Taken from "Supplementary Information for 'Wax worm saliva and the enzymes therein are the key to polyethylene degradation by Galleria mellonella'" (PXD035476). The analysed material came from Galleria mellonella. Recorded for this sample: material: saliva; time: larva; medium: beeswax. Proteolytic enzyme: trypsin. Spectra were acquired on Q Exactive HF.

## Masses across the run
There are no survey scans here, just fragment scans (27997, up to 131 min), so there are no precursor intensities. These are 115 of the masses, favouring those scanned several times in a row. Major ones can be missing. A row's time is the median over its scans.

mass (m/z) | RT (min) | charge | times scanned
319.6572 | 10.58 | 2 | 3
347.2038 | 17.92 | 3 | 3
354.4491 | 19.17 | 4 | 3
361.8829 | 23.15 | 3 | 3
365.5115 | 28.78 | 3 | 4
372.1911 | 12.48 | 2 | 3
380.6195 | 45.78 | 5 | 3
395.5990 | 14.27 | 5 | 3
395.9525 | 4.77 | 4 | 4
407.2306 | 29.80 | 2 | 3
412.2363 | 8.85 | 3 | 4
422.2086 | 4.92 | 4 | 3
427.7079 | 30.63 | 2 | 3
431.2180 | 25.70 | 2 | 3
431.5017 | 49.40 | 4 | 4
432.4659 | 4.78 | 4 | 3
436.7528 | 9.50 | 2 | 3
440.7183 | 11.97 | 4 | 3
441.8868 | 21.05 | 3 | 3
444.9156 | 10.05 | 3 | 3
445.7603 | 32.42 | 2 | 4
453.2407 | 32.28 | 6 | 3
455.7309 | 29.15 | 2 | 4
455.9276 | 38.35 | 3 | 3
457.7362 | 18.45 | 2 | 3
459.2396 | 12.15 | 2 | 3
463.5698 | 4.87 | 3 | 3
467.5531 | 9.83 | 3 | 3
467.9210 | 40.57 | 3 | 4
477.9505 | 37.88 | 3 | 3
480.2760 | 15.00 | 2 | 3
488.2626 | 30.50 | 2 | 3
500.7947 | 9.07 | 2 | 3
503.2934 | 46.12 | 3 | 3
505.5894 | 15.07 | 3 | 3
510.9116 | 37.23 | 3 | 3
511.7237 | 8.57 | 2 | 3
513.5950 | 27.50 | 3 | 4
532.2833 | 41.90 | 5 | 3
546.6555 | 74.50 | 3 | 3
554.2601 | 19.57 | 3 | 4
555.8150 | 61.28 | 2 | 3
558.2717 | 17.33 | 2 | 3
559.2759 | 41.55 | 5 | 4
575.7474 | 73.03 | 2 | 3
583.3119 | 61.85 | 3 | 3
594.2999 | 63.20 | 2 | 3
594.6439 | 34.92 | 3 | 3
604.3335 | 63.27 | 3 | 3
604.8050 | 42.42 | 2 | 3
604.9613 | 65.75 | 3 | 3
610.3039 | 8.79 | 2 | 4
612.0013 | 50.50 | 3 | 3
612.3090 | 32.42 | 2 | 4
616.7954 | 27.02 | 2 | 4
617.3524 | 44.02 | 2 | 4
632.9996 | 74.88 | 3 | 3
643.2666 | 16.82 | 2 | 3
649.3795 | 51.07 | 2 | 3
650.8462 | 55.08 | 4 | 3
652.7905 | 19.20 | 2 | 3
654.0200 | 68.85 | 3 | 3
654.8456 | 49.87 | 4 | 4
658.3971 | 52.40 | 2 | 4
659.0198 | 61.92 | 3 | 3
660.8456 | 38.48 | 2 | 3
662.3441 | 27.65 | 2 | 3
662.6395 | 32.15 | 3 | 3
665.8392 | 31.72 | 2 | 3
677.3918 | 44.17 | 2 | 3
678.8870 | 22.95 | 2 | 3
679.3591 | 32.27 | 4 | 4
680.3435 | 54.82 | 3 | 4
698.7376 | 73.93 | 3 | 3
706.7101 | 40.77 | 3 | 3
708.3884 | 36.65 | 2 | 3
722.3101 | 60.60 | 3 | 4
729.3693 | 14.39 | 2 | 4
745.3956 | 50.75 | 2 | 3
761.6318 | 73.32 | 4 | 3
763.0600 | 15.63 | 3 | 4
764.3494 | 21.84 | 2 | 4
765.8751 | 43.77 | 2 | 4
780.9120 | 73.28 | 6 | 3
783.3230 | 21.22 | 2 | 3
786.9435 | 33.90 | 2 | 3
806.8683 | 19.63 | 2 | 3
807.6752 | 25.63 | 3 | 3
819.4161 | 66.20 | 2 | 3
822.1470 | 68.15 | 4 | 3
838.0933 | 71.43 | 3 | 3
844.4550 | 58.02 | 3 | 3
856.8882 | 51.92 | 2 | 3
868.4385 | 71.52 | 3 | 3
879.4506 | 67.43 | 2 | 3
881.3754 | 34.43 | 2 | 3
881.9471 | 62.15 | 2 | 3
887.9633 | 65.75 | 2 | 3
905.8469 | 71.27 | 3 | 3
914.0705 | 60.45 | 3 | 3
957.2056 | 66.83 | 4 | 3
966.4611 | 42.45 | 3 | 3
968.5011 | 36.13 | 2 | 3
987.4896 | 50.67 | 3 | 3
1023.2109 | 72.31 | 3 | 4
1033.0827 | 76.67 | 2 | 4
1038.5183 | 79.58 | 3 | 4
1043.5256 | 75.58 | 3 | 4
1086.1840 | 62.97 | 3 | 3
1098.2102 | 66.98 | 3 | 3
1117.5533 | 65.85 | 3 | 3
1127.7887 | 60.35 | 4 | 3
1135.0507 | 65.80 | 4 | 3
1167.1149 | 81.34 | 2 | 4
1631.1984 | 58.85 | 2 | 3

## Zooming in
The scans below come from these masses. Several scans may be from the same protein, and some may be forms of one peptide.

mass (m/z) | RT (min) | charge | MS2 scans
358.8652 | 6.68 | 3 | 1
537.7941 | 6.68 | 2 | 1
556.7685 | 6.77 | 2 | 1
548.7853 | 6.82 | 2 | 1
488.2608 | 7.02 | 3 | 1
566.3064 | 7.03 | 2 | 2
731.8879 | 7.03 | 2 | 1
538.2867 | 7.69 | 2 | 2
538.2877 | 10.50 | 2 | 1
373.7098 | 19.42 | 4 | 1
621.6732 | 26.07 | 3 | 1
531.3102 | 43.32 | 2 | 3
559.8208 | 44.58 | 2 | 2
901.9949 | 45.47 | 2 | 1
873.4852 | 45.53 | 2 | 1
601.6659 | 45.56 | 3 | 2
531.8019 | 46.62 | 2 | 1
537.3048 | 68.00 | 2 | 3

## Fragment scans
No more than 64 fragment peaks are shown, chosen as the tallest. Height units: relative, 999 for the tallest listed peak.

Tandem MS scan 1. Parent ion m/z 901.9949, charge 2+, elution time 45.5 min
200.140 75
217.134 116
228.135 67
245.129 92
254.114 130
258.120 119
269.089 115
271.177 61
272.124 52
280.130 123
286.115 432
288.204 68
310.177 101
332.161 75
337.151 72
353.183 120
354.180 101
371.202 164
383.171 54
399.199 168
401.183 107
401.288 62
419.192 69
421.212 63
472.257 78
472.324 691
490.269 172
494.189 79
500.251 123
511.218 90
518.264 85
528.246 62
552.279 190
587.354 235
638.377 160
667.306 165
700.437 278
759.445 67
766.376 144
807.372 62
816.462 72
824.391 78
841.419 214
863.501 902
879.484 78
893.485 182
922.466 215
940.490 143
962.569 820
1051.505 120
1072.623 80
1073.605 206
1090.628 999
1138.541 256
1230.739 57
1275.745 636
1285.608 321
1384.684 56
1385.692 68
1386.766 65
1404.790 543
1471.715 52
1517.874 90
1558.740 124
Candidates: {"GNNLEK(cam)QVYLDALLR": "90%"}
Protein: Apolipophorin isoform X1 (LOC113521068, A0A6J1X726)
Interpreted peaks:
y9: 1090.628
y7: 863.501
y8: 962.569
y4: 472.324
y10: 1275.745
y11: 1404.790
b3: 286.115
y6: 700.437
y5: 587.354
b7: 841.419
y9-NH3: 1073.605
b9++: 552.279
parent-NH3++: 893.485
b4: 399.199
a4: 371.202
y10++: 638.377
b8: 940.490
a5: 500.251
a3: 258.120
b3-NH3: 269.089
y12: 1517.874
b5-NH3: 511.218
y9-H2O: 1072.623
b7-NH3: 824.391
int. NL-CO: 200.140
y13++: 816.462
b12-H2O isotope: 1385.692
y2: 288.204
y12++: 759.445
int. NL: 228.135
y11-H2O: 1386.766
b7++: 421.212
b5: 528.246
y3: 401.288
y2-NH3: 271.177
b12-H2O: 1384.684

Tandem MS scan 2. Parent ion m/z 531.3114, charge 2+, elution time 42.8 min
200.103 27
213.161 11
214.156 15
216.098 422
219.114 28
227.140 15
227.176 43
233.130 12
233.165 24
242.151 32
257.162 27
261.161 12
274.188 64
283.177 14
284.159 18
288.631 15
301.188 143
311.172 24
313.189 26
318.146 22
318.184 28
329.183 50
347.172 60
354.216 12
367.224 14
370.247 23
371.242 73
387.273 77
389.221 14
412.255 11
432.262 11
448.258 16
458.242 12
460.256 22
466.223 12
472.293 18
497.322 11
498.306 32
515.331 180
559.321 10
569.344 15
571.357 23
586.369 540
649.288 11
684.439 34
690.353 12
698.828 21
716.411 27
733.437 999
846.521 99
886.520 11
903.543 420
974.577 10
Candidates: {"SAGLFAQLVR": "99%"}
Protein: Apolipophorin isoform X1 (LOC113521068, A0A6J1X726)
Interpreted peaks:
y6: 733.437
y5: 586.369
b3: 216.098
y8: 903.543
y4: 515.331
a4: 301.188
y7: 846.521
y3: 387.273
y2: 274.188
int. FAQ: 347.172
b4: 329.183
int. QL: 242.151
y4-NH3: 498.306
int. FA: 219.114
int. GLF: 318.184
y2-NH3: 257.162
int. AQ: 200.103
y6-NH3: 716.411
int. AQL: 313.189
int. LF-CO: 233.165
b4-H2O: 311.172
y3-NH3: 370.247
int. LFAQ: 460.256
int. QL-CO: 214.156
y5-NH3: 569.344
y6++: 367.224
int. AGLF: 389.221
b5-H2O: 458.242
int. LF: 261.161
y8-NH3: 886.520
y4-H2O: 497.322
int. LV: 213.161
int. AQLV: 412.255
y9: 974.577

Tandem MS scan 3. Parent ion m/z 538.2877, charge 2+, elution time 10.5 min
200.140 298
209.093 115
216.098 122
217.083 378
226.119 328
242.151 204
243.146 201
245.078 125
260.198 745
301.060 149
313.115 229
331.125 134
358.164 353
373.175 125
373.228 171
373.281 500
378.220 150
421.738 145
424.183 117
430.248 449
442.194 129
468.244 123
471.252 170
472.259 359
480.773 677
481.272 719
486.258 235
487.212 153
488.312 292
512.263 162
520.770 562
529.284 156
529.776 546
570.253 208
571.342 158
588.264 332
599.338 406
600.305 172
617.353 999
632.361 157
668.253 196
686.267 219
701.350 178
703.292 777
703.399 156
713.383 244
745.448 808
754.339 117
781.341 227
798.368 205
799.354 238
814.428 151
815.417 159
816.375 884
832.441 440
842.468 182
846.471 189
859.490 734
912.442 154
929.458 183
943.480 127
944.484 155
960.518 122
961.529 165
Candidates: {"N(deam)TNKEDLLK": "99%"}
Protein: Apolipophorin isoform X1 (LOC113521068, A0A6J1X726)
Interpreted peaks:
y5: 617.353
b7: 816.375
y6: 745.448
b6: 703.292
y2: 260.198
y7: 859.490
y8++ isotope: 481.272
y8++: 480.773
parent-NH3++: 529.776
y3: 373.281
y7++: 430.248
y5-H2O: 599.338
b2: 217.083
y8-NH3++: 472.259
int. EDL: 358.164
b5: 588.264
y4: 488.312
b7-NH3: 799.354
int. KEDL: 486.258
b3-H2O: 313.115
b6-NH3: 686.267
b5-H2O: 570.253
b7-H2O: 798.368
int. NK: 243.146
b8: 929.458
y7-NH3: 842.468
y6++: 373.228
parent-H2O++: 529.284
b8-NH3: 912.442
int. NKED: 487.212
y7-NH3++: 421.738
b3: 331.125
b4-NH3: 442.194
int. KED: 373.175
int. ED: 245.078
int. TN: 216.098

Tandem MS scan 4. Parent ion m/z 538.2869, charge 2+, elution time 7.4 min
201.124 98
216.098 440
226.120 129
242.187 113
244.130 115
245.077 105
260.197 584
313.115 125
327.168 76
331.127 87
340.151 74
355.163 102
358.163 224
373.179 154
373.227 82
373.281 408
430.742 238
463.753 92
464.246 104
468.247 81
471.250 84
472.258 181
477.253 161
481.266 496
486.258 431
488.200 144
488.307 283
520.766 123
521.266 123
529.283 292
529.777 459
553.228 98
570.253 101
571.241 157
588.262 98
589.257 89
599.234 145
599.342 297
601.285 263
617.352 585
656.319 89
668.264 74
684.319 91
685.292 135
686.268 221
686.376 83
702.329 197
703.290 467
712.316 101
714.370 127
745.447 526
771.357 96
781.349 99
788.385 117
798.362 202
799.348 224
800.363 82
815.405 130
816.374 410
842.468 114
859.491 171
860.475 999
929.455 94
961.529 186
The same precursor as scan 3, but 3 min earlier. A modification may sit on another residue here, which would move the fragments between the two sites. Shared peaks include scan 3's b7, b8, y2, y3, y4, y5, y6 and y6++.
Candidates: {"NTN(deam)KEDLLK": "99%"}
Protein: Apolipophorin isoform X1 (LOC113521068, A0A6J1X726)
Interpreted peaks:
y7: 860.475
y5: 617.352
y2: 260.197
y6: 745.447
y8++: 481.266
b6: 703.290
parent-NH3++: 529.777
b2: 216.098
int. KEDL: 486.258
b7: 816.374
y3: 373.281
y5-H2O: 599.342
parent-H2O++: 529.283
y4: 488.307
y7++: 430.742
b7-NH3: 799.348
int. EDL: 358.163
b6-NH3: 686.268
b7-H2O: 798.362
y8: 961.529
y8-H2O++: 472.258
b5-NH3: 571.241
int. N(deam)KED: 488.200
b3-H2O: 313.115
a7: 788.385
int. N(deam)K: 244.130
y7-H2O: 842.468
y2-H2O: 242.187
int. ED: 245.077
b5-H2O: 570.253
b5: 588.262
b8: 929.455
b3: 331.127
int. EDLL: 471.250
y6++: 373.227
int. EDL-H2O: 340.151

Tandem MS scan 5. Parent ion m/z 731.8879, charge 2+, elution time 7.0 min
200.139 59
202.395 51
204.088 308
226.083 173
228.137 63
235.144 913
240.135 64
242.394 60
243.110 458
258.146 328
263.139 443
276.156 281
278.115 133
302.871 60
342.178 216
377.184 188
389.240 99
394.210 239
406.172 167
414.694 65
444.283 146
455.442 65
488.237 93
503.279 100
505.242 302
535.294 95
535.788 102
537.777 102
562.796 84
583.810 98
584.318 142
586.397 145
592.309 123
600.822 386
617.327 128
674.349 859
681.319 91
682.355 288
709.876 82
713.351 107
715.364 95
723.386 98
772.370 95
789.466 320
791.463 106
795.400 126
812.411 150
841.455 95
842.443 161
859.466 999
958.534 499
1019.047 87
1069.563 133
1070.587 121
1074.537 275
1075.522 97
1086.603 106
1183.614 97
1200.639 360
Candidates: {"VYNQVK(cam)GNNLEK": "90%"}
Protein: Apolipophorin isoform X1 (LOC113521068, A0A6J1X726)
Interpreted peaks:
y7: 859.466
a2: 235.144
y6: 674.349
y8: 958.534
int. NQ: 243.110
b2: 263.139
y10++: 600.822
y10: 1200.639
y2-H2O: 258.146
b4: 505.242
y11++: 682.355
y2: 276.156
b9: 1074.537
int. NQV: 342.178
b3: 377.184
int. YNQ: 406.172
y7-NH3: 842.443
y9-NH3: 1069.563
int. YN: 278.115
y5: 617.327
y10-NH3++: 592.309
y9: 1086.603
b9++: 537.777
y4: 503.279
y3: 389.240
y10-NH3: 1183.614
y7-H2O: 841.455
int. QV: 228.137
int. QV-CO: 200.139

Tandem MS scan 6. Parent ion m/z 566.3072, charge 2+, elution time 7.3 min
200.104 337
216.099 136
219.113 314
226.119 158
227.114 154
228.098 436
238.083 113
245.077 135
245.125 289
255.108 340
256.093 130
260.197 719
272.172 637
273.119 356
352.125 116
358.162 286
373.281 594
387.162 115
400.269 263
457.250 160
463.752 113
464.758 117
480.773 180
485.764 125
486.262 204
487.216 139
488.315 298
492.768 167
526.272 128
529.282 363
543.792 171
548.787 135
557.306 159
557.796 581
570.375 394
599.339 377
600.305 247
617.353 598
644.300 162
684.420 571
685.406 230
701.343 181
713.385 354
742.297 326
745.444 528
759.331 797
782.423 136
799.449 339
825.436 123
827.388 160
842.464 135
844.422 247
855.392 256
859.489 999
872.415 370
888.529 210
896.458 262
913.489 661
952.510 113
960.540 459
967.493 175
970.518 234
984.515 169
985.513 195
Against scan 3, this peptide measures about 56.04 Da heavier. Shared peaks include scan 3's y2, y3, y4, y5, y6, y7 and y8++. Shifted by that mass: scan 3's b2 to 273.119, b3 to 387.162, b5 to 644.300, b6 to 759.331, b7 to 872.415.
Candidates: {"(cam)-NTNKEDLLK": "85%", "anything else": "15%"}
Protein: Apolipophorin isoform X1 (LOC113521068, A0A6J1X726)
Interpreted peaks:
y7: 859.489
b6: 759.331
y2: 260.197
y5: 617.353
y3: 373.281
parent-NH3++: 557.796
y6: 745.444
y8: 960.540
y5-H2O: 599.339
b7: 872.415
b2: 273.119
b2-H2O: 255.108
b6-NH3: 742.297
y4: 488.315
a2: 245.125
int. EDL: 358.162
b7-NH3: 855.392
a7: 844.422
y8++: 480.773
b8-H2O: 967.493
b5: 644.300
parent-H2O++: 557.306
int. NKED: 487.216
int. TN: 216.099
y7-NH3: 842.464
int. ED: 245.077
b2-NH3: 256.093
b3: 387.162

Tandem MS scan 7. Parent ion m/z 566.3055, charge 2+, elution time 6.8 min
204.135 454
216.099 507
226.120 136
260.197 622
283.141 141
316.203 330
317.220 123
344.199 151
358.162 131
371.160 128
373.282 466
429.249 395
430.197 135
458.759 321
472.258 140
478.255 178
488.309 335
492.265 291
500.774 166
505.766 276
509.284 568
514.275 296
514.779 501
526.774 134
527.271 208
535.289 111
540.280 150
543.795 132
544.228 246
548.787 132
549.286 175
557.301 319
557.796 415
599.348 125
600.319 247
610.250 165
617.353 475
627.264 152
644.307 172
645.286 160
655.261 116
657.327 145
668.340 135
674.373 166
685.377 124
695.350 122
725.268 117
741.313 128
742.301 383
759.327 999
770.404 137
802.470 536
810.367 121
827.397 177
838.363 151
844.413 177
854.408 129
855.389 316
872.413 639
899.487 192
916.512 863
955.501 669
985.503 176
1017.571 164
Same precursor as scan 6. A modification may sit on another residue here, which would move the fragments between the two sites. Shared peaks include scan 6's b5, b6, b7, y2, y3, y4 and y5.
Candidates: {"NTNK(cam)EDLLK": "70%", "anything else": "30%"}
Protein: Apolipophorin isoform X1 (LOC113521068, A0A6J1X726), if the peptide is right
Interpreted peaks:
b6: 759.327
y7: 916.512
b7: 872.413
y2: 260.197
y8++: 509.284
y6: 802.470
b2: 216.099
y5: 617.353
y3: 373.282
parent-NH3++: 557.796
b6-NH3: 742.301
y4: 488.309
y7++: 458.759
parent-H2O++: 557.301
b7-NH3: 855.389
y7-NH3: 899.487
a7: 844.413
b8: 985.503
b5: 644.307
y8-NH3++: 500.774
int. K(cam)ED: 430.197
int. EDL: 358.162
b7-H2O: 854.408
b6-H2O++: 371.160
b6-H2O: 741.313
y5-H2O: 599.348

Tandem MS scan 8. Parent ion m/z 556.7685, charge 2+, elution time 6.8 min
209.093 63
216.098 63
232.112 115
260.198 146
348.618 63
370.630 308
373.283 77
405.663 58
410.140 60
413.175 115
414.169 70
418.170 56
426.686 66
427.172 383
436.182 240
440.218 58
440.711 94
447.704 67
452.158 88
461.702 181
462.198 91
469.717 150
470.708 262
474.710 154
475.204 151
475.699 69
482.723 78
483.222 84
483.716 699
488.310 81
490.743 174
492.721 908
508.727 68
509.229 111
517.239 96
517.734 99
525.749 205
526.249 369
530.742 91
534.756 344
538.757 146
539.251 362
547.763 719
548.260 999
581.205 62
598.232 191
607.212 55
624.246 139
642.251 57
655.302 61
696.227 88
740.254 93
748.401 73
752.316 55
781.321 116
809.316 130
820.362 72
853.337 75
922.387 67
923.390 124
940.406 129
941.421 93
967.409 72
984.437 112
Against scan 6, the neutral mass is about 19.08 Da lighter. The peaks in common include scan 6's y2 and y3. Moved by the same mass: scan 6's b6 to 740.254, b7 to 853.337.
Candidates: {"NTNKEDLLK with a calcium ion in place of two protons (+37.947 Da); the site is not settled": "90%"}
Protein: Apolipophorin isoform X1 (LOC113521068, A0A6J1X726)
Interpreted peaks:
parent-NH3++: 548.260
parent-H2O++: 547.763
b8++: 483.716
b7++: 427.172
b6++: 370.630
y8-H2O++: 490.743
b8-H2O++: 474.710
b8-NH3++: 475.204
y2: 260.198
y4-NH3: 509.229
y7-NH3++: 440.711
b6: 740.254
y3: 373.283
b7: 853.337
b2: 216.098
y5: 655.302
b7-H2O++: 418.170

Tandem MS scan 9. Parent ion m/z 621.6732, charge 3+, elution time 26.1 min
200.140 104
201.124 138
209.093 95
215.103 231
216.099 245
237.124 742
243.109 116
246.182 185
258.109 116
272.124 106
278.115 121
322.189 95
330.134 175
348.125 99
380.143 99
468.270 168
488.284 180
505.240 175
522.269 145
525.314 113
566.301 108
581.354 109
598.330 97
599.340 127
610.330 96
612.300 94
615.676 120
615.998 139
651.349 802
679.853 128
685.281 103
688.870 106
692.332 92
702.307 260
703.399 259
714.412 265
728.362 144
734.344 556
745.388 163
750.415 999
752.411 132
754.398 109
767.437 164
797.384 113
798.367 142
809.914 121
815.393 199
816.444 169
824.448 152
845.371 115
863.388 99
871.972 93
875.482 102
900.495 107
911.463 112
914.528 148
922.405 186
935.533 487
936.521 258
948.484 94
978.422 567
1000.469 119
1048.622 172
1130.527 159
Candidates: {"NTNKEDLLK(cam)VYNQVK": "90%"}
Protein: Apolipophorin isoform X1 (LOC113521068, A0A6J1X726)
Interpreted peaks:
y6: 750.415
y5: 651.349
y7: 935.533
b6: 702.307
b2: 216.099
b7: 815.393
y2: 246.182
y4: 488.284
int. VYNQ: 505.240
y8: 1048.622
y7++: 468.270
y12++: 767.437
b12++: 745.388
b7-NH3: 798.367
parent-NH3+++: 615.998
b11-NH3++: 679.853
int. YN: 278.115
int. NQ: 243.109
b7-H2O: 797.384
y9++: 581.354
b6-NH3: 685.281

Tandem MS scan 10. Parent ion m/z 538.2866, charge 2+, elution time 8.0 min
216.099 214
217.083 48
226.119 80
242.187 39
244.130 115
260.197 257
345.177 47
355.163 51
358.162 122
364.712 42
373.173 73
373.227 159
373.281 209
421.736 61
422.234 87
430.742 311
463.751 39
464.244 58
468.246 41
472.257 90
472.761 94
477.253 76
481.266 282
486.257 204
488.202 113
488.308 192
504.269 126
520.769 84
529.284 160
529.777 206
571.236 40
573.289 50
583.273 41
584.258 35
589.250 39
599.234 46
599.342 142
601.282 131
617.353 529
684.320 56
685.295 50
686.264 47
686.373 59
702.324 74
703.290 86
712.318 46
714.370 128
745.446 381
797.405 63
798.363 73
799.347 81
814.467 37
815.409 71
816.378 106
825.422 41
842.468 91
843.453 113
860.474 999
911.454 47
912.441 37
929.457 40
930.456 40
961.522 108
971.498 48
Same precursor as scan 4. The peaks in common include scan 4's y4, y5, y6, y6++, y7, y7++, y8 and y8++.
Candidates: {"NTN(deam)KEDLLK": "99%"}
Protein: Apolipophorin isoform X1 (LOC113521068, A0A6J1X726)
Interpreted peaks:
y7: 860.474
y5: 617.353
y6: 745.446
y7++: 430.742
y8++: 481.266
y2: 260.197
b2: 216.099
y3: 373.281
parent-NH3++: 529.777
int. KEDL: 486.257
y4: 488.308
parent-H2O++: 529.284
y6++: 373.227
y5-H2O: 599.342
int. EDL: 358.162
int. N(deam)K: 244.130
y7-NH3: 843.453
int. N(deam)KED: 488.202
y8: 961.522
b7: 816.378
y8-H2O++ isotope: 472.761
y7-H2O: 842.468
y8-H2O++: 472.257
b6: 703.290
b7-NH3: 799.347
int. N(deam)KE: 373.173
b7-H2O: 798.363
y7-H2O++: 421.736
int. N(deam)KE-H2O: 355.163
int. TN(deam): 217.083
int. TN(deam)K: 345.177
b6-NH3: 686.264
b8-H2O: 911.454
y6-NH3++: 364.712
b5-NH3: 571.236
b8 isotope: 930.456
b8: 929.457
y2-H2O: 242.187
b8-NH3: 912.441

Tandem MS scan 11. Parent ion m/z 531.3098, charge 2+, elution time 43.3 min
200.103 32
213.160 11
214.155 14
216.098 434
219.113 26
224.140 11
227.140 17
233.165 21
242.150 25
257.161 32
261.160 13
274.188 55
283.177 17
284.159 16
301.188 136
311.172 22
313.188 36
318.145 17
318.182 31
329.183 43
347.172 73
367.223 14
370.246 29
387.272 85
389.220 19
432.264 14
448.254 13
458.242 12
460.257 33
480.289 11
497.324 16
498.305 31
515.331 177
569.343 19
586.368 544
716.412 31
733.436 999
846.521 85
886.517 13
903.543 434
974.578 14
Same precursor as scan 2. Recurring here: that scan's y3, y4, y5, y6, y6++, y7, y8 and y9.
Candidates: {"SAGLFAQLVR": "99%"}
Protein: Apolipophorin isoform X1 (LOC113521068, A0A6J1X726)
Interpreted peaks:
y6: 733.436
y5: 586.368
b3: 216.098
y8: 903.543
y4: 515.331
a4: 301.188
y7: 846.521
y3: 387.272
int. FAQ: 347.172
y2: 274.188
b4: 329.183
int. AQL: 313.188
int. LFAQ: 460.257
y2-NH3: 257.161
int. AQ: 200.103
y4-NH3: 498.305
int. GLF: 318.182
y6-NH3: 716.412
y3-NH3: 370.246
int. FA: 219.113
int. QL: 242.150
b4-H2O: 311.172
int. LF-CO: 233.165
y5-NH3: 569.343
int. AGLF: 389.220
y4-H2O: 497.324
int. QL-CO: 214.155
y6++: 367.223
y9: 974.578
y8-NH3: 886.517
int. LF: 261.160
b5-H2O: 458.242
int. LV: 213.160

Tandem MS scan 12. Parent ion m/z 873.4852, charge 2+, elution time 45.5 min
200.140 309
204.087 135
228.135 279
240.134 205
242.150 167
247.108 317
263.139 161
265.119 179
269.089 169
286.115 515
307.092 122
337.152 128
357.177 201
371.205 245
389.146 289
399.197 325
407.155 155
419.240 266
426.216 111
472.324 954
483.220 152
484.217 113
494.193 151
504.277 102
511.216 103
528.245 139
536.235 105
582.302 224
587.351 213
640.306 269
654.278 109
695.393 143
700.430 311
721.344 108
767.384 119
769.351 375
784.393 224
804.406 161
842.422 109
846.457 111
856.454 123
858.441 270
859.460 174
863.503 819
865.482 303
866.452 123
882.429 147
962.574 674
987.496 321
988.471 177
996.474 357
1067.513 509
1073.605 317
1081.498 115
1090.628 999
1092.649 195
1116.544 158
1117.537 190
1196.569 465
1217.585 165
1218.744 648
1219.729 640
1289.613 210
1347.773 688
Relative to scan 1, the neutral mass is about 57.02 Da lighter. Recurring here: scan 1's b4, b5, y4, y5, y6, y7, y8 and y9. Moved by the same mass: scan 1's b7 to 784.393, y10 to 1218.744, y11 to 1347.773.
Candidates: {"GNNLEKQVYLDALLR": "99%"}
Protein: Apolipophorin isoform X1 (LOC113521068, A0A6J1X726)
Interpreted peaks:
y9: 1090.628
y4: 472.324
y7: 863.503
y11: 1347.773
y8: 962.574
y10: 1218.744
b3: 286.115
b4: 399.197
y9-NH3: 1073.605
y6: 700.430
int. NL-CO: 200.140
int. NL: 228.135
a4: 371.205
b7: 784.393
y5: 587.351
int. NLE: 357.177
b3-NH3: 269.089
int. VY: 263.139
b5: 528.245
b8-NH3: 866.452
y7-NH3: 846.457
b5-NH3: 511.216

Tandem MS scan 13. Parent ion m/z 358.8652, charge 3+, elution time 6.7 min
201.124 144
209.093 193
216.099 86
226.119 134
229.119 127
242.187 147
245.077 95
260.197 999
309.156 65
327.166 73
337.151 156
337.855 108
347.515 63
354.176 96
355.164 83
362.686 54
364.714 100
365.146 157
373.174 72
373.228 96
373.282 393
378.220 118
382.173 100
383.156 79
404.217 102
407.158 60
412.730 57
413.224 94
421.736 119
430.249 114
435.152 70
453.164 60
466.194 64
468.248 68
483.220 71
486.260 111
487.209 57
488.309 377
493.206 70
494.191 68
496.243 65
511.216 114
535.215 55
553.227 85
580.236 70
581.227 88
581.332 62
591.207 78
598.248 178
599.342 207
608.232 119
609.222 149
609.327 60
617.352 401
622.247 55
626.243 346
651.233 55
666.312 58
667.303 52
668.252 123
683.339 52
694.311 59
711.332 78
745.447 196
Relative to scan 6, the neutral mass is about 57.03 Da lighter. Shared peaks include that scan's y2, y3, y4, y5 and y6. Moved by the same mass: scan 6's b2 to 216.099.
Candidates: {"NTNKEDLLK": "99%"}
Protein: Apolipophorin isoform X1 (LOC113521068, A0A6J1X726)
Interpreted peaks:
y2: 260.197
y5: 617.352
y3: 373.282
y4: 488.309
y5-H2O: 599.342
y6: 745.447
y2-H2O: 242.187
y7-NH3++: 421.736
y7++: 430.249
int. KEDL: 486.260
y6-NH3++: 364.714
y6++: 373.228
b2: 216.099
int. KED-H2O: 355.164
int. KED: 373.174

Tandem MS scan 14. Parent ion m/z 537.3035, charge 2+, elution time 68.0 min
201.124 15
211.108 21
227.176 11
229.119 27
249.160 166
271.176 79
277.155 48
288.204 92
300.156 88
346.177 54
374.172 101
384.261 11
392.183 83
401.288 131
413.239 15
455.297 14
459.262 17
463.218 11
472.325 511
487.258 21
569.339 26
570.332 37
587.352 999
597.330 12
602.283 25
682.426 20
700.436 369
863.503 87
Relative to scan 12, the neutral mass is about 672.36 Da lighter. Shared peaks include scan 12's y4, y5, y6 and y7.
Candidates: {"(pyro)-QVYLDALLR": "99%"}
Protein: Apolipophorin isoform X1 (LOC113521068, A0A6J1X726)
Interpreted peaks:
y5: 587.352
y4: 472.325
y6: 700.436
int. YL-CO: 249.160
y3: 401.288
b3: 374.172
y2: 288.204
int. LDA: 300.156
y7: 863.503
int. YLD: 392.183
y2-NH3: 271.176
a3: 346.177
int. YL: 277.155
y5-NH3: 570.332
int. LD: 229.119
y5-H2O: 569.339
b5: 602.283
b2: 211.108
b4: 487.258
y6-H2O: 682.426
a4: 459.262
int. LD-CO: 201.124
int. LDAL: 413.239
y4-NH3: 455.297
int. LL: 227.176
y3-NH3: 384.261
int. YLDA: 463.218

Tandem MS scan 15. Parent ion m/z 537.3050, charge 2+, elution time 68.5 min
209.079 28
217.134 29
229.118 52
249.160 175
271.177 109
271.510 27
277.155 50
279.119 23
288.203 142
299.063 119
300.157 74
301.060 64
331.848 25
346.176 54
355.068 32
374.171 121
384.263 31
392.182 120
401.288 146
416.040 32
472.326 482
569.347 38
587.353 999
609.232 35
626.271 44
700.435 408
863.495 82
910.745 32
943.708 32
Same precursor as scan 14. Shared peaks include that scan's b3, y2, y3, y4, y5, y6 and y7.
Candidates: {"(pyro)-QVYLDALLR": "99%"}
Protein: Apolipophorin isoform X1 (LOC113521068, A0A6J1X726)
Interpreted peaks:
y5: 587.353
y4: 472.326
y6: 700.435
int. YL-CO: 249.160
y3: 401.288
y2: 288.203
b3: 374.171
int. YLD: 392.182
y2-NH3: 271.177
y7: 863.495
int. LDA: 300.157
a3: 346.176
int. LD: 229.118
int. YL: 277.155
y5-H2O: 569.347
y3-NH3: 384.263

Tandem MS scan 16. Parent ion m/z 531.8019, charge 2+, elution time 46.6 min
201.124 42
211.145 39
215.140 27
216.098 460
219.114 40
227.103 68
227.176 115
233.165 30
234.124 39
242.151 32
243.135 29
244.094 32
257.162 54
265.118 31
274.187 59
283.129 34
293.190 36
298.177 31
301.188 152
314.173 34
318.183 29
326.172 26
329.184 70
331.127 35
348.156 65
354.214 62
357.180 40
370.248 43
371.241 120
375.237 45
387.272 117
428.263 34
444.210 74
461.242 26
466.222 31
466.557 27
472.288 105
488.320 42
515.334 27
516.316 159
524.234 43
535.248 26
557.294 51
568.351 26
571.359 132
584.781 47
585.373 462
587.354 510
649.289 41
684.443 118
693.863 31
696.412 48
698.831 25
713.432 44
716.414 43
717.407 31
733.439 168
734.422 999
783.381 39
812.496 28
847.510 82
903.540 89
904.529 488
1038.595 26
Relative to scan 2, the neutral mass is about 0.98 Da heavier. Shared peaks include scan 2's b3, b4, y2 and y3. Shifted by that mass: scan 2's y4 to 516.316, y5 to 587.354, y6 to 734.422, y7 to 847.510, y8 to 904.529.
Candidates: {"SAGLFAQ(deam)LVR": "99%"}
Protein: Apolipophorin isoform X1 (LOC113521068, A0A6J1X726)
Interpreted peaks:
y6: 734.422
y5: 587.354
y8: 904.529
b3: 216.098
y4: 516.316
a4: 301.188
y3: 387.272
y7: 847.510
b4: 329.184
int. FAQ(deam): 348.156
y2: 274.187
y2-NH3: 257.162
y3-NH3: 370.248
int. FA: 219.114
int. AQ(deam)L: 314.173
int. AGL: 242.151
int. Q(deam)L: 243.135
int. GLF: 318.183
int. Q(deam)L-CO: 215.140
int. LFAQ(deam): 461.242

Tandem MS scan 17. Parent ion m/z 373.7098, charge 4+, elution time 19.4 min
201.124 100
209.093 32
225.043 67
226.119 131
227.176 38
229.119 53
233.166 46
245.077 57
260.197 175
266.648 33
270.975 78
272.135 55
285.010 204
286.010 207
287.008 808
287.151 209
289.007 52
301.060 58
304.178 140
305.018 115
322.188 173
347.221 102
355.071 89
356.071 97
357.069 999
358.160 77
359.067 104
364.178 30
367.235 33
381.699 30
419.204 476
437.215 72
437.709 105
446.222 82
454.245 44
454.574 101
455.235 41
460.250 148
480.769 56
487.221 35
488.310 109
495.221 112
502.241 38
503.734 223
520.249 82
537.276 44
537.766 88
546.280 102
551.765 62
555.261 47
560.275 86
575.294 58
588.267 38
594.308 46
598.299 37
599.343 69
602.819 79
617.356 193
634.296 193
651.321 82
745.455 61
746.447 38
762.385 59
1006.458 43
Relative to scan 3, the neutral mass is about 416.25 Da heavier. Recurring here: that scan's y2, y4, y5, y6 and y8++.
Candidates: {"IFRN(deam)TNKEDLLK": "70%", "IFRNTN(deam)KEDLLK": "10%", "anything else": "20%"}
The peaks do not settle the modification site.
Protein: Apolipophorin isoform X1 (LOC113521068, A0A6J1X726), if the peptide is right
Interpreted peaks, assuming the first:
y5: 617.356
y2: 260.197
y11+++: 460.250
y4: 488.310
b9++: 560.275
y5-H2O: 599.343
b9-NH3++: 551.765
y6: 745.455
y8++: 480.769
a2: 233.166
b4++: 266.648

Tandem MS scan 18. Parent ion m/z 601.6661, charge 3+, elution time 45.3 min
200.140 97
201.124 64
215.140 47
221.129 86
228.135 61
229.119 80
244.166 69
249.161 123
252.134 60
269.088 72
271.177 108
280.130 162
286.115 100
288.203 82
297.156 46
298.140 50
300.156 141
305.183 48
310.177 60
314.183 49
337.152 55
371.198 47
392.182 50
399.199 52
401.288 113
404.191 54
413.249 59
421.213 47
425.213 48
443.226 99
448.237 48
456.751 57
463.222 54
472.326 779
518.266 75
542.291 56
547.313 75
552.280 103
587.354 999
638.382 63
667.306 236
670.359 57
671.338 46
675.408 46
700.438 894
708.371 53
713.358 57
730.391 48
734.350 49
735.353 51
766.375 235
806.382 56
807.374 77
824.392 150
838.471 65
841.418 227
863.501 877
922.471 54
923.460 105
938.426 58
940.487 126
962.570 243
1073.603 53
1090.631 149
The same neutral mass as scan 1, in a different charge state and at about the same time. The peaks in common include that scan's y3, y4, y5, y6, y7, y8, y9 and y10++.
Candidates: {"GNNLEK(cam)QVYLDALLR": "85%", "GNNLE(cam)KQVYLDALLR": "5%"}
The peaks do not settle the modification site.
Protein: Apolipophorin isoform X1 (LOC113521068, A0A6J1X726)
Interpreted peaks, assuming the first:
y5: 587.354
y6: 700.438
y7: 863.501
y4: 472.326
y8: 962.570
b7: 841.418
b7-NH3: 824.392
y9: 1090.631
int. LDA: 300.156
b8: 940.487
y3: 401.288
y2-NH3: 271.177
b8-NH3: 923.460
b9++: 552.280
b3: 286.115
int. EK(cam)Q: 443.226
int. NL-CO: 200.140
y2: 288.203
int. LD: 229.119
b3-NH3: 269.088
int. LD-CO: 201.124
y10++: 638.382
int. NL: 228.135
int. K(cam)QV: 413.249
b6: 713.358
int. NLEK(cam): 542.291
int. YLDA: 463.222
b8-H2O: 922.471
y9-NH3: 1073.603
b4: 399.199
int. YLD: 392.182
int. K(cam)Q: 314.183
int. EK(cam)Q-H2O: 425.213
b7++: 421.213

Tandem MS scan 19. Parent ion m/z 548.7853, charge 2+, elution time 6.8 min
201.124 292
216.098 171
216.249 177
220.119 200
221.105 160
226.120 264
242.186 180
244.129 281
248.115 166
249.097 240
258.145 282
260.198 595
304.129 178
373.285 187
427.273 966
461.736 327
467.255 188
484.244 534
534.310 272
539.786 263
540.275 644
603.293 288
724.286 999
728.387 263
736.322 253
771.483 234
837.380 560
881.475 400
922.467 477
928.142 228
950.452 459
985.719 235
Relative to scan 13, this peptide measures about 21.98 Da heavier. Shared peaks include scan 13's b2, y2 and y3.
Candidates: {"NTNKEDLLK with a sodium ion in place of a proton (+21.982 Da); the site is not settled": "90%"}
Protein: Apolipophorin isoform X1 (LOC113521068, A0A6J1X726)
Interpreted peaks:
b6: 724.286
parent-NH3++: 540.275
y2: 260.198
b7: 837.380
a8: 922.467
b8: 950.452
y7: 881.475
parent-H2O++: 539.786
y3: 373.285
y2-H2O: 242.186
b2: 216.098
b4-NH3++: 221.105

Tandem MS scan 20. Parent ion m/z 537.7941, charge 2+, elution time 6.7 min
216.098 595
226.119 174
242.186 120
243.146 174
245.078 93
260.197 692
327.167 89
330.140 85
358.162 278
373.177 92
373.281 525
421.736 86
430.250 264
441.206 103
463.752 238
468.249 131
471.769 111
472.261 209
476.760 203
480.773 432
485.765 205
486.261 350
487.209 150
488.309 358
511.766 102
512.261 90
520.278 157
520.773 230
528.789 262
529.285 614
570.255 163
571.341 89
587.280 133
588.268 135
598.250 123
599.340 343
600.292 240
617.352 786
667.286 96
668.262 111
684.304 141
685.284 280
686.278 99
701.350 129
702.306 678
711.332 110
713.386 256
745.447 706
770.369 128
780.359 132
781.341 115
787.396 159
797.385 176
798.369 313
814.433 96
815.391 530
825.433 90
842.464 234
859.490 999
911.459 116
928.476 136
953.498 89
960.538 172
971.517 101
Same neutral mass as scan 13, in a different charge state and at about the same time. Shared peaks include scan 13's b2, y2, y3, y4, y5, y6 and y7++.
Candidates: {"NTNKEDLLK": "99%"}
Protein: Apolipophorin isoform X1 (LOC113521068, A0A6J1X726)
Interpreted peaks:
y7: 859.490
y5: 617.352
y6: 745.447
y2: 260.197
b6: 702.306
parent-NH3++: 529.285
b2: 216.098
b7: 815.391
y3: 373.281
y8++: 480.773
y4: 488.309
y5-H2O: 599.340
b7-NH3: 798.369
b6-NH3: 685.284
int. EDL: 358.162
y7++: 430.250
parent-H2O++: 528.789
y7-NH3: 842.464
y8-NH3++: 472.261
b7-H2O: 797.385
int. NK: 243.146
y8: 960.538
b5-NH3: 570.255
a7: 787.396
b8: 928.476
b5: 587.280
y2-H2O: 242.186
y8-H2O++: 471.769
b4-NH3: 441.206
int. ED: 245.078
y7-NH3++: 421.736
b3: 330.140

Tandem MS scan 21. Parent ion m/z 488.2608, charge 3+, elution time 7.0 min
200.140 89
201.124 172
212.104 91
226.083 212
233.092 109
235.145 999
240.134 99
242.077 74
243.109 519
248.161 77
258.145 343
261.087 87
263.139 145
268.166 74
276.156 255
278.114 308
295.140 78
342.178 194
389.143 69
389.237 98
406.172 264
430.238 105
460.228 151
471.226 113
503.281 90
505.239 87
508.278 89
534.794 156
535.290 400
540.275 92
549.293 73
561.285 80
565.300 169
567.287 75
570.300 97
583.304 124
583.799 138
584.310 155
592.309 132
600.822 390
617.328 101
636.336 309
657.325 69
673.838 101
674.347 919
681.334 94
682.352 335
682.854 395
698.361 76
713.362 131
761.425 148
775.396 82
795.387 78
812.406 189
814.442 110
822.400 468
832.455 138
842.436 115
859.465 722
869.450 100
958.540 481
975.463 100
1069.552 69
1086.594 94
Same neutral mass as scan 5, at another charge and at about the same time. Shared peaks include that scan's y4, y5, y6, y7, y8, y9, y10++ and y11++.
Candidates: {"VYNQVK(cam)GNNLEK": "90%"}
Protein: Apolipophorin isoform X1 (LOC113521068, A0A6J1X726)
Interpreted peaks:
a2: 235.145
y6: 674.347
y7: 859.465
int. NQ: 243.109
y8: 958.540
y9-NH3++: 535.290
y11++ isotope: 682.854
y10++: 600.822
y2-H2O: 258.145
y11++: 682.352
int. YN: 278.114
int. YNQ: 406.172
y2: 276.156
int. NQV: 342.178
y9-H2O++: 534.794
b2: 263.139
y10-NH3++: 592.309
y7-NH3: 842.436
y7++: 430.238
y5: 617.328
y11-NH3++: 673.838
y3: 389.237
y9: 1086.594
y4: 503.281
b4: 505.239
y6-NH3: 657.325
y9-NH3: 1069.552

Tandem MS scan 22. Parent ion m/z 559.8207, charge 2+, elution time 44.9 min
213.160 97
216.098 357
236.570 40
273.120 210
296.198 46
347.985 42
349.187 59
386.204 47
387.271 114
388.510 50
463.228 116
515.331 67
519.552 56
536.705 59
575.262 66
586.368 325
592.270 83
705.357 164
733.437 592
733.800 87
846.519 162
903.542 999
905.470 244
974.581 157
Compared with scan 2, the neutral mass is about 57.02 Da heavier. Shared peaks include scan 2's y3, y4, y5, y6, y7, y8 and y9. Shifted by that mass: that scan's b3 to 273.120, b4 to 386.204.
Candidates: {"(cam)-SAGLFAQLVR": "80%", "anything else": "20%"}
Protein: Apolipophorin isoform X1 (LOC113521068, A0A6J1X726), if the peptide is right
Interpreted peaks:
y8: 903.542
y6: 733.437
b2: 216.098
y5: 586.368
b3: 273.120
y7: 846.519
y9: 974.581
y3: 387.271
int. LV: 213.160
y4: 515.331
b4: 386.204

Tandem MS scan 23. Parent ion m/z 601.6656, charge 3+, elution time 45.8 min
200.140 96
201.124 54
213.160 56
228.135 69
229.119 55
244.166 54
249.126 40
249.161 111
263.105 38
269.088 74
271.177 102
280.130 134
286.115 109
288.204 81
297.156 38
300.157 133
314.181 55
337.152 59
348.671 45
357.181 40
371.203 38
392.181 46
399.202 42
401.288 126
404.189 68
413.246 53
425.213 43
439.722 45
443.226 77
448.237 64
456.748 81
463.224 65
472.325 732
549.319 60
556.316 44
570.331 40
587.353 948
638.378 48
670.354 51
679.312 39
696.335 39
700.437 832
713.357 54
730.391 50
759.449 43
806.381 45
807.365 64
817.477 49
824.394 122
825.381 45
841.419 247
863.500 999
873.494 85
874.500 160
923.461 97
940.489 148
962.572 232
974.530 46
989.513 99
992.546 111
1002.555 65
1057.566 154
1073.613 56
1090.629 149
Same neutral mass as scan 1, at another charge and at about the same time. The peaks in common include scan 1's y4, y5, y6, y7, y8, y9, y10++ and y12++.
Candidates: {"GNNLEK(cam)QVYLDALLR": "85%", "anything else": "15%"}
Protein: Apolipophorin isoform X1 (LOC113521068, A0A6J1X726)
Interpreted peaks:
y7: 863.500
y5: 587.353
y6: 700.437
y4: 472.325
b7: 841.419
y8: 962.572
y9: 1090.629
b8: 940.489
int. LDA: 300.157
y3: 401.288
b7-NH3: 824.394
b3: 286.115
y2-NH3: 271.177
b8-NH3: 923.461
int. NL-CO: 200.140
y2: 288.204
int. EK(cam)Q: 443.226
b3-NH3: 269.088
int. NL: 228.135
y9-NH3: 1073.613
int. K(cam)Q: 314.181
int. LD: 229.119
int. LD-CO: 201.124
b6: 713.357
y10++: 638.378
int. YLD: 392.181
b6-NH3++: 348.671
y12++: 759.449
int. EK(cam)Q-H2O: 425.213
b4: 399.202
y5-NH3: 570.331
b6++: 357.181
b6-NH3: 696.335
a4: 371.203

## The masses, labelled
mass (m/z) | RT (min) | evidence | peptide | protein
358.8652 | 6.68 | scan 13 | NTNKEDLLK | Apolipophorin isoform X1 (A0A6J1X726)
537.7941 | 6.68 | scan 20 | NTNKEDLLK | Apolipophorin isoform X1 (A0A6J1X726)
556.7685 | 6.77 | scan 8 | NTNKEDLLK and a calcium ion in place of two protons (+37.947 Da), position not fixed by the fragments | Apolipophorin isoform X1 (A0A6J1X726)
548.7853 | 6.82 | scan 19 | NTNKEDLLK + a sodium ion in place of a proton (+21.982 Da) (site open) | Apolipophorin isoform X1 (A0A6J1X726)
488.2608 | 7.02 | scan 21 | VYNQVK(cam)GNNLEK | Apolipophorin isoform X1 (A0A6J1X726)
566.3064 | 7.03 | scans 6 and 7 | (cam)-NTNKEDLLK | Apolipophorin isoform X1 (A0A6J1X726)
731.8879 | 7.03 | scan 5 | VYNQVK(cam)GNNLEK | Apolipophorin isoform X1 (A0A6J1X726)
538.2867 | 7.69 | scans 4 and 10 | NTN(deam)KEDLLK | Apolipophorin isoform X1 (A0A6J1X726)
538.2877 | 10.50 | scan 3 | N(deam)TNKEDLLK | Apolipophorin isoform X1 (A0A6J1X726)
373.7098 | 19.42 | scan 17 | IFRN(deam)TNKEDLLK (uncertain) | Apolipophorin isoform X1 (A0A6J1X726), if the peptide is right
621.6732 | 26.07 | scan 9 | NTNKEDLLK(cam)VYNQVK | Apolipophorin isoform X1 (A0A6J1X726)
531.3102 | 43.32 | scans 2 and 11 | SAGLFAQLVR | Apolipophorin isoform X1 (A0A6J1X726)
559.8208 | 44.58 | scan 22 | (cam)-SAGLFAQLVR (uncertain) | Apolipophorin isoform X1 (A0A6J1X726), if the peptide is right
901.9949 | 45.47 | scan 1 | GNNLEK(cam)QVYLDALLR | Apolipophorin isoform X1 (A0A6J1X726)
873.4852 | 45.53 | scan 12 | GNNLEKQVYLDALLR | Apolipophorin isoform X1 (A0A6J1X726)
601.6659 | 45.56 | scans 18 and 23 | GNNLEK(cam)QVYLDALLR | Apolipophorin isoform X1 (A0A6J1X726)
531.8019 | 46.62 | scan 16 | SAGLFAQ(deam)LVR | Apolipophorin isoform X1 (A0A6J1X726)
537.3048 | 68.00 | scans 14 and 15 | (pyro)-QVYLDALLR | Apolipophorin isoform X1 (A0A6J1X726)

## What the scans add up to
- Scans 1, 2, 3, 4, 5, 6, 8, 9, 10, 11, 12, 13, 14, 15, 16, 18, 19, 20, 21 and 23: 6 peptides of Apolipophorin isoform X1 (LOC113521068, A0A6J1X726). These scans cover residues 315-324 and 328-357 of its 3305 residues. Scans 7, 17 and 22 may belong here too.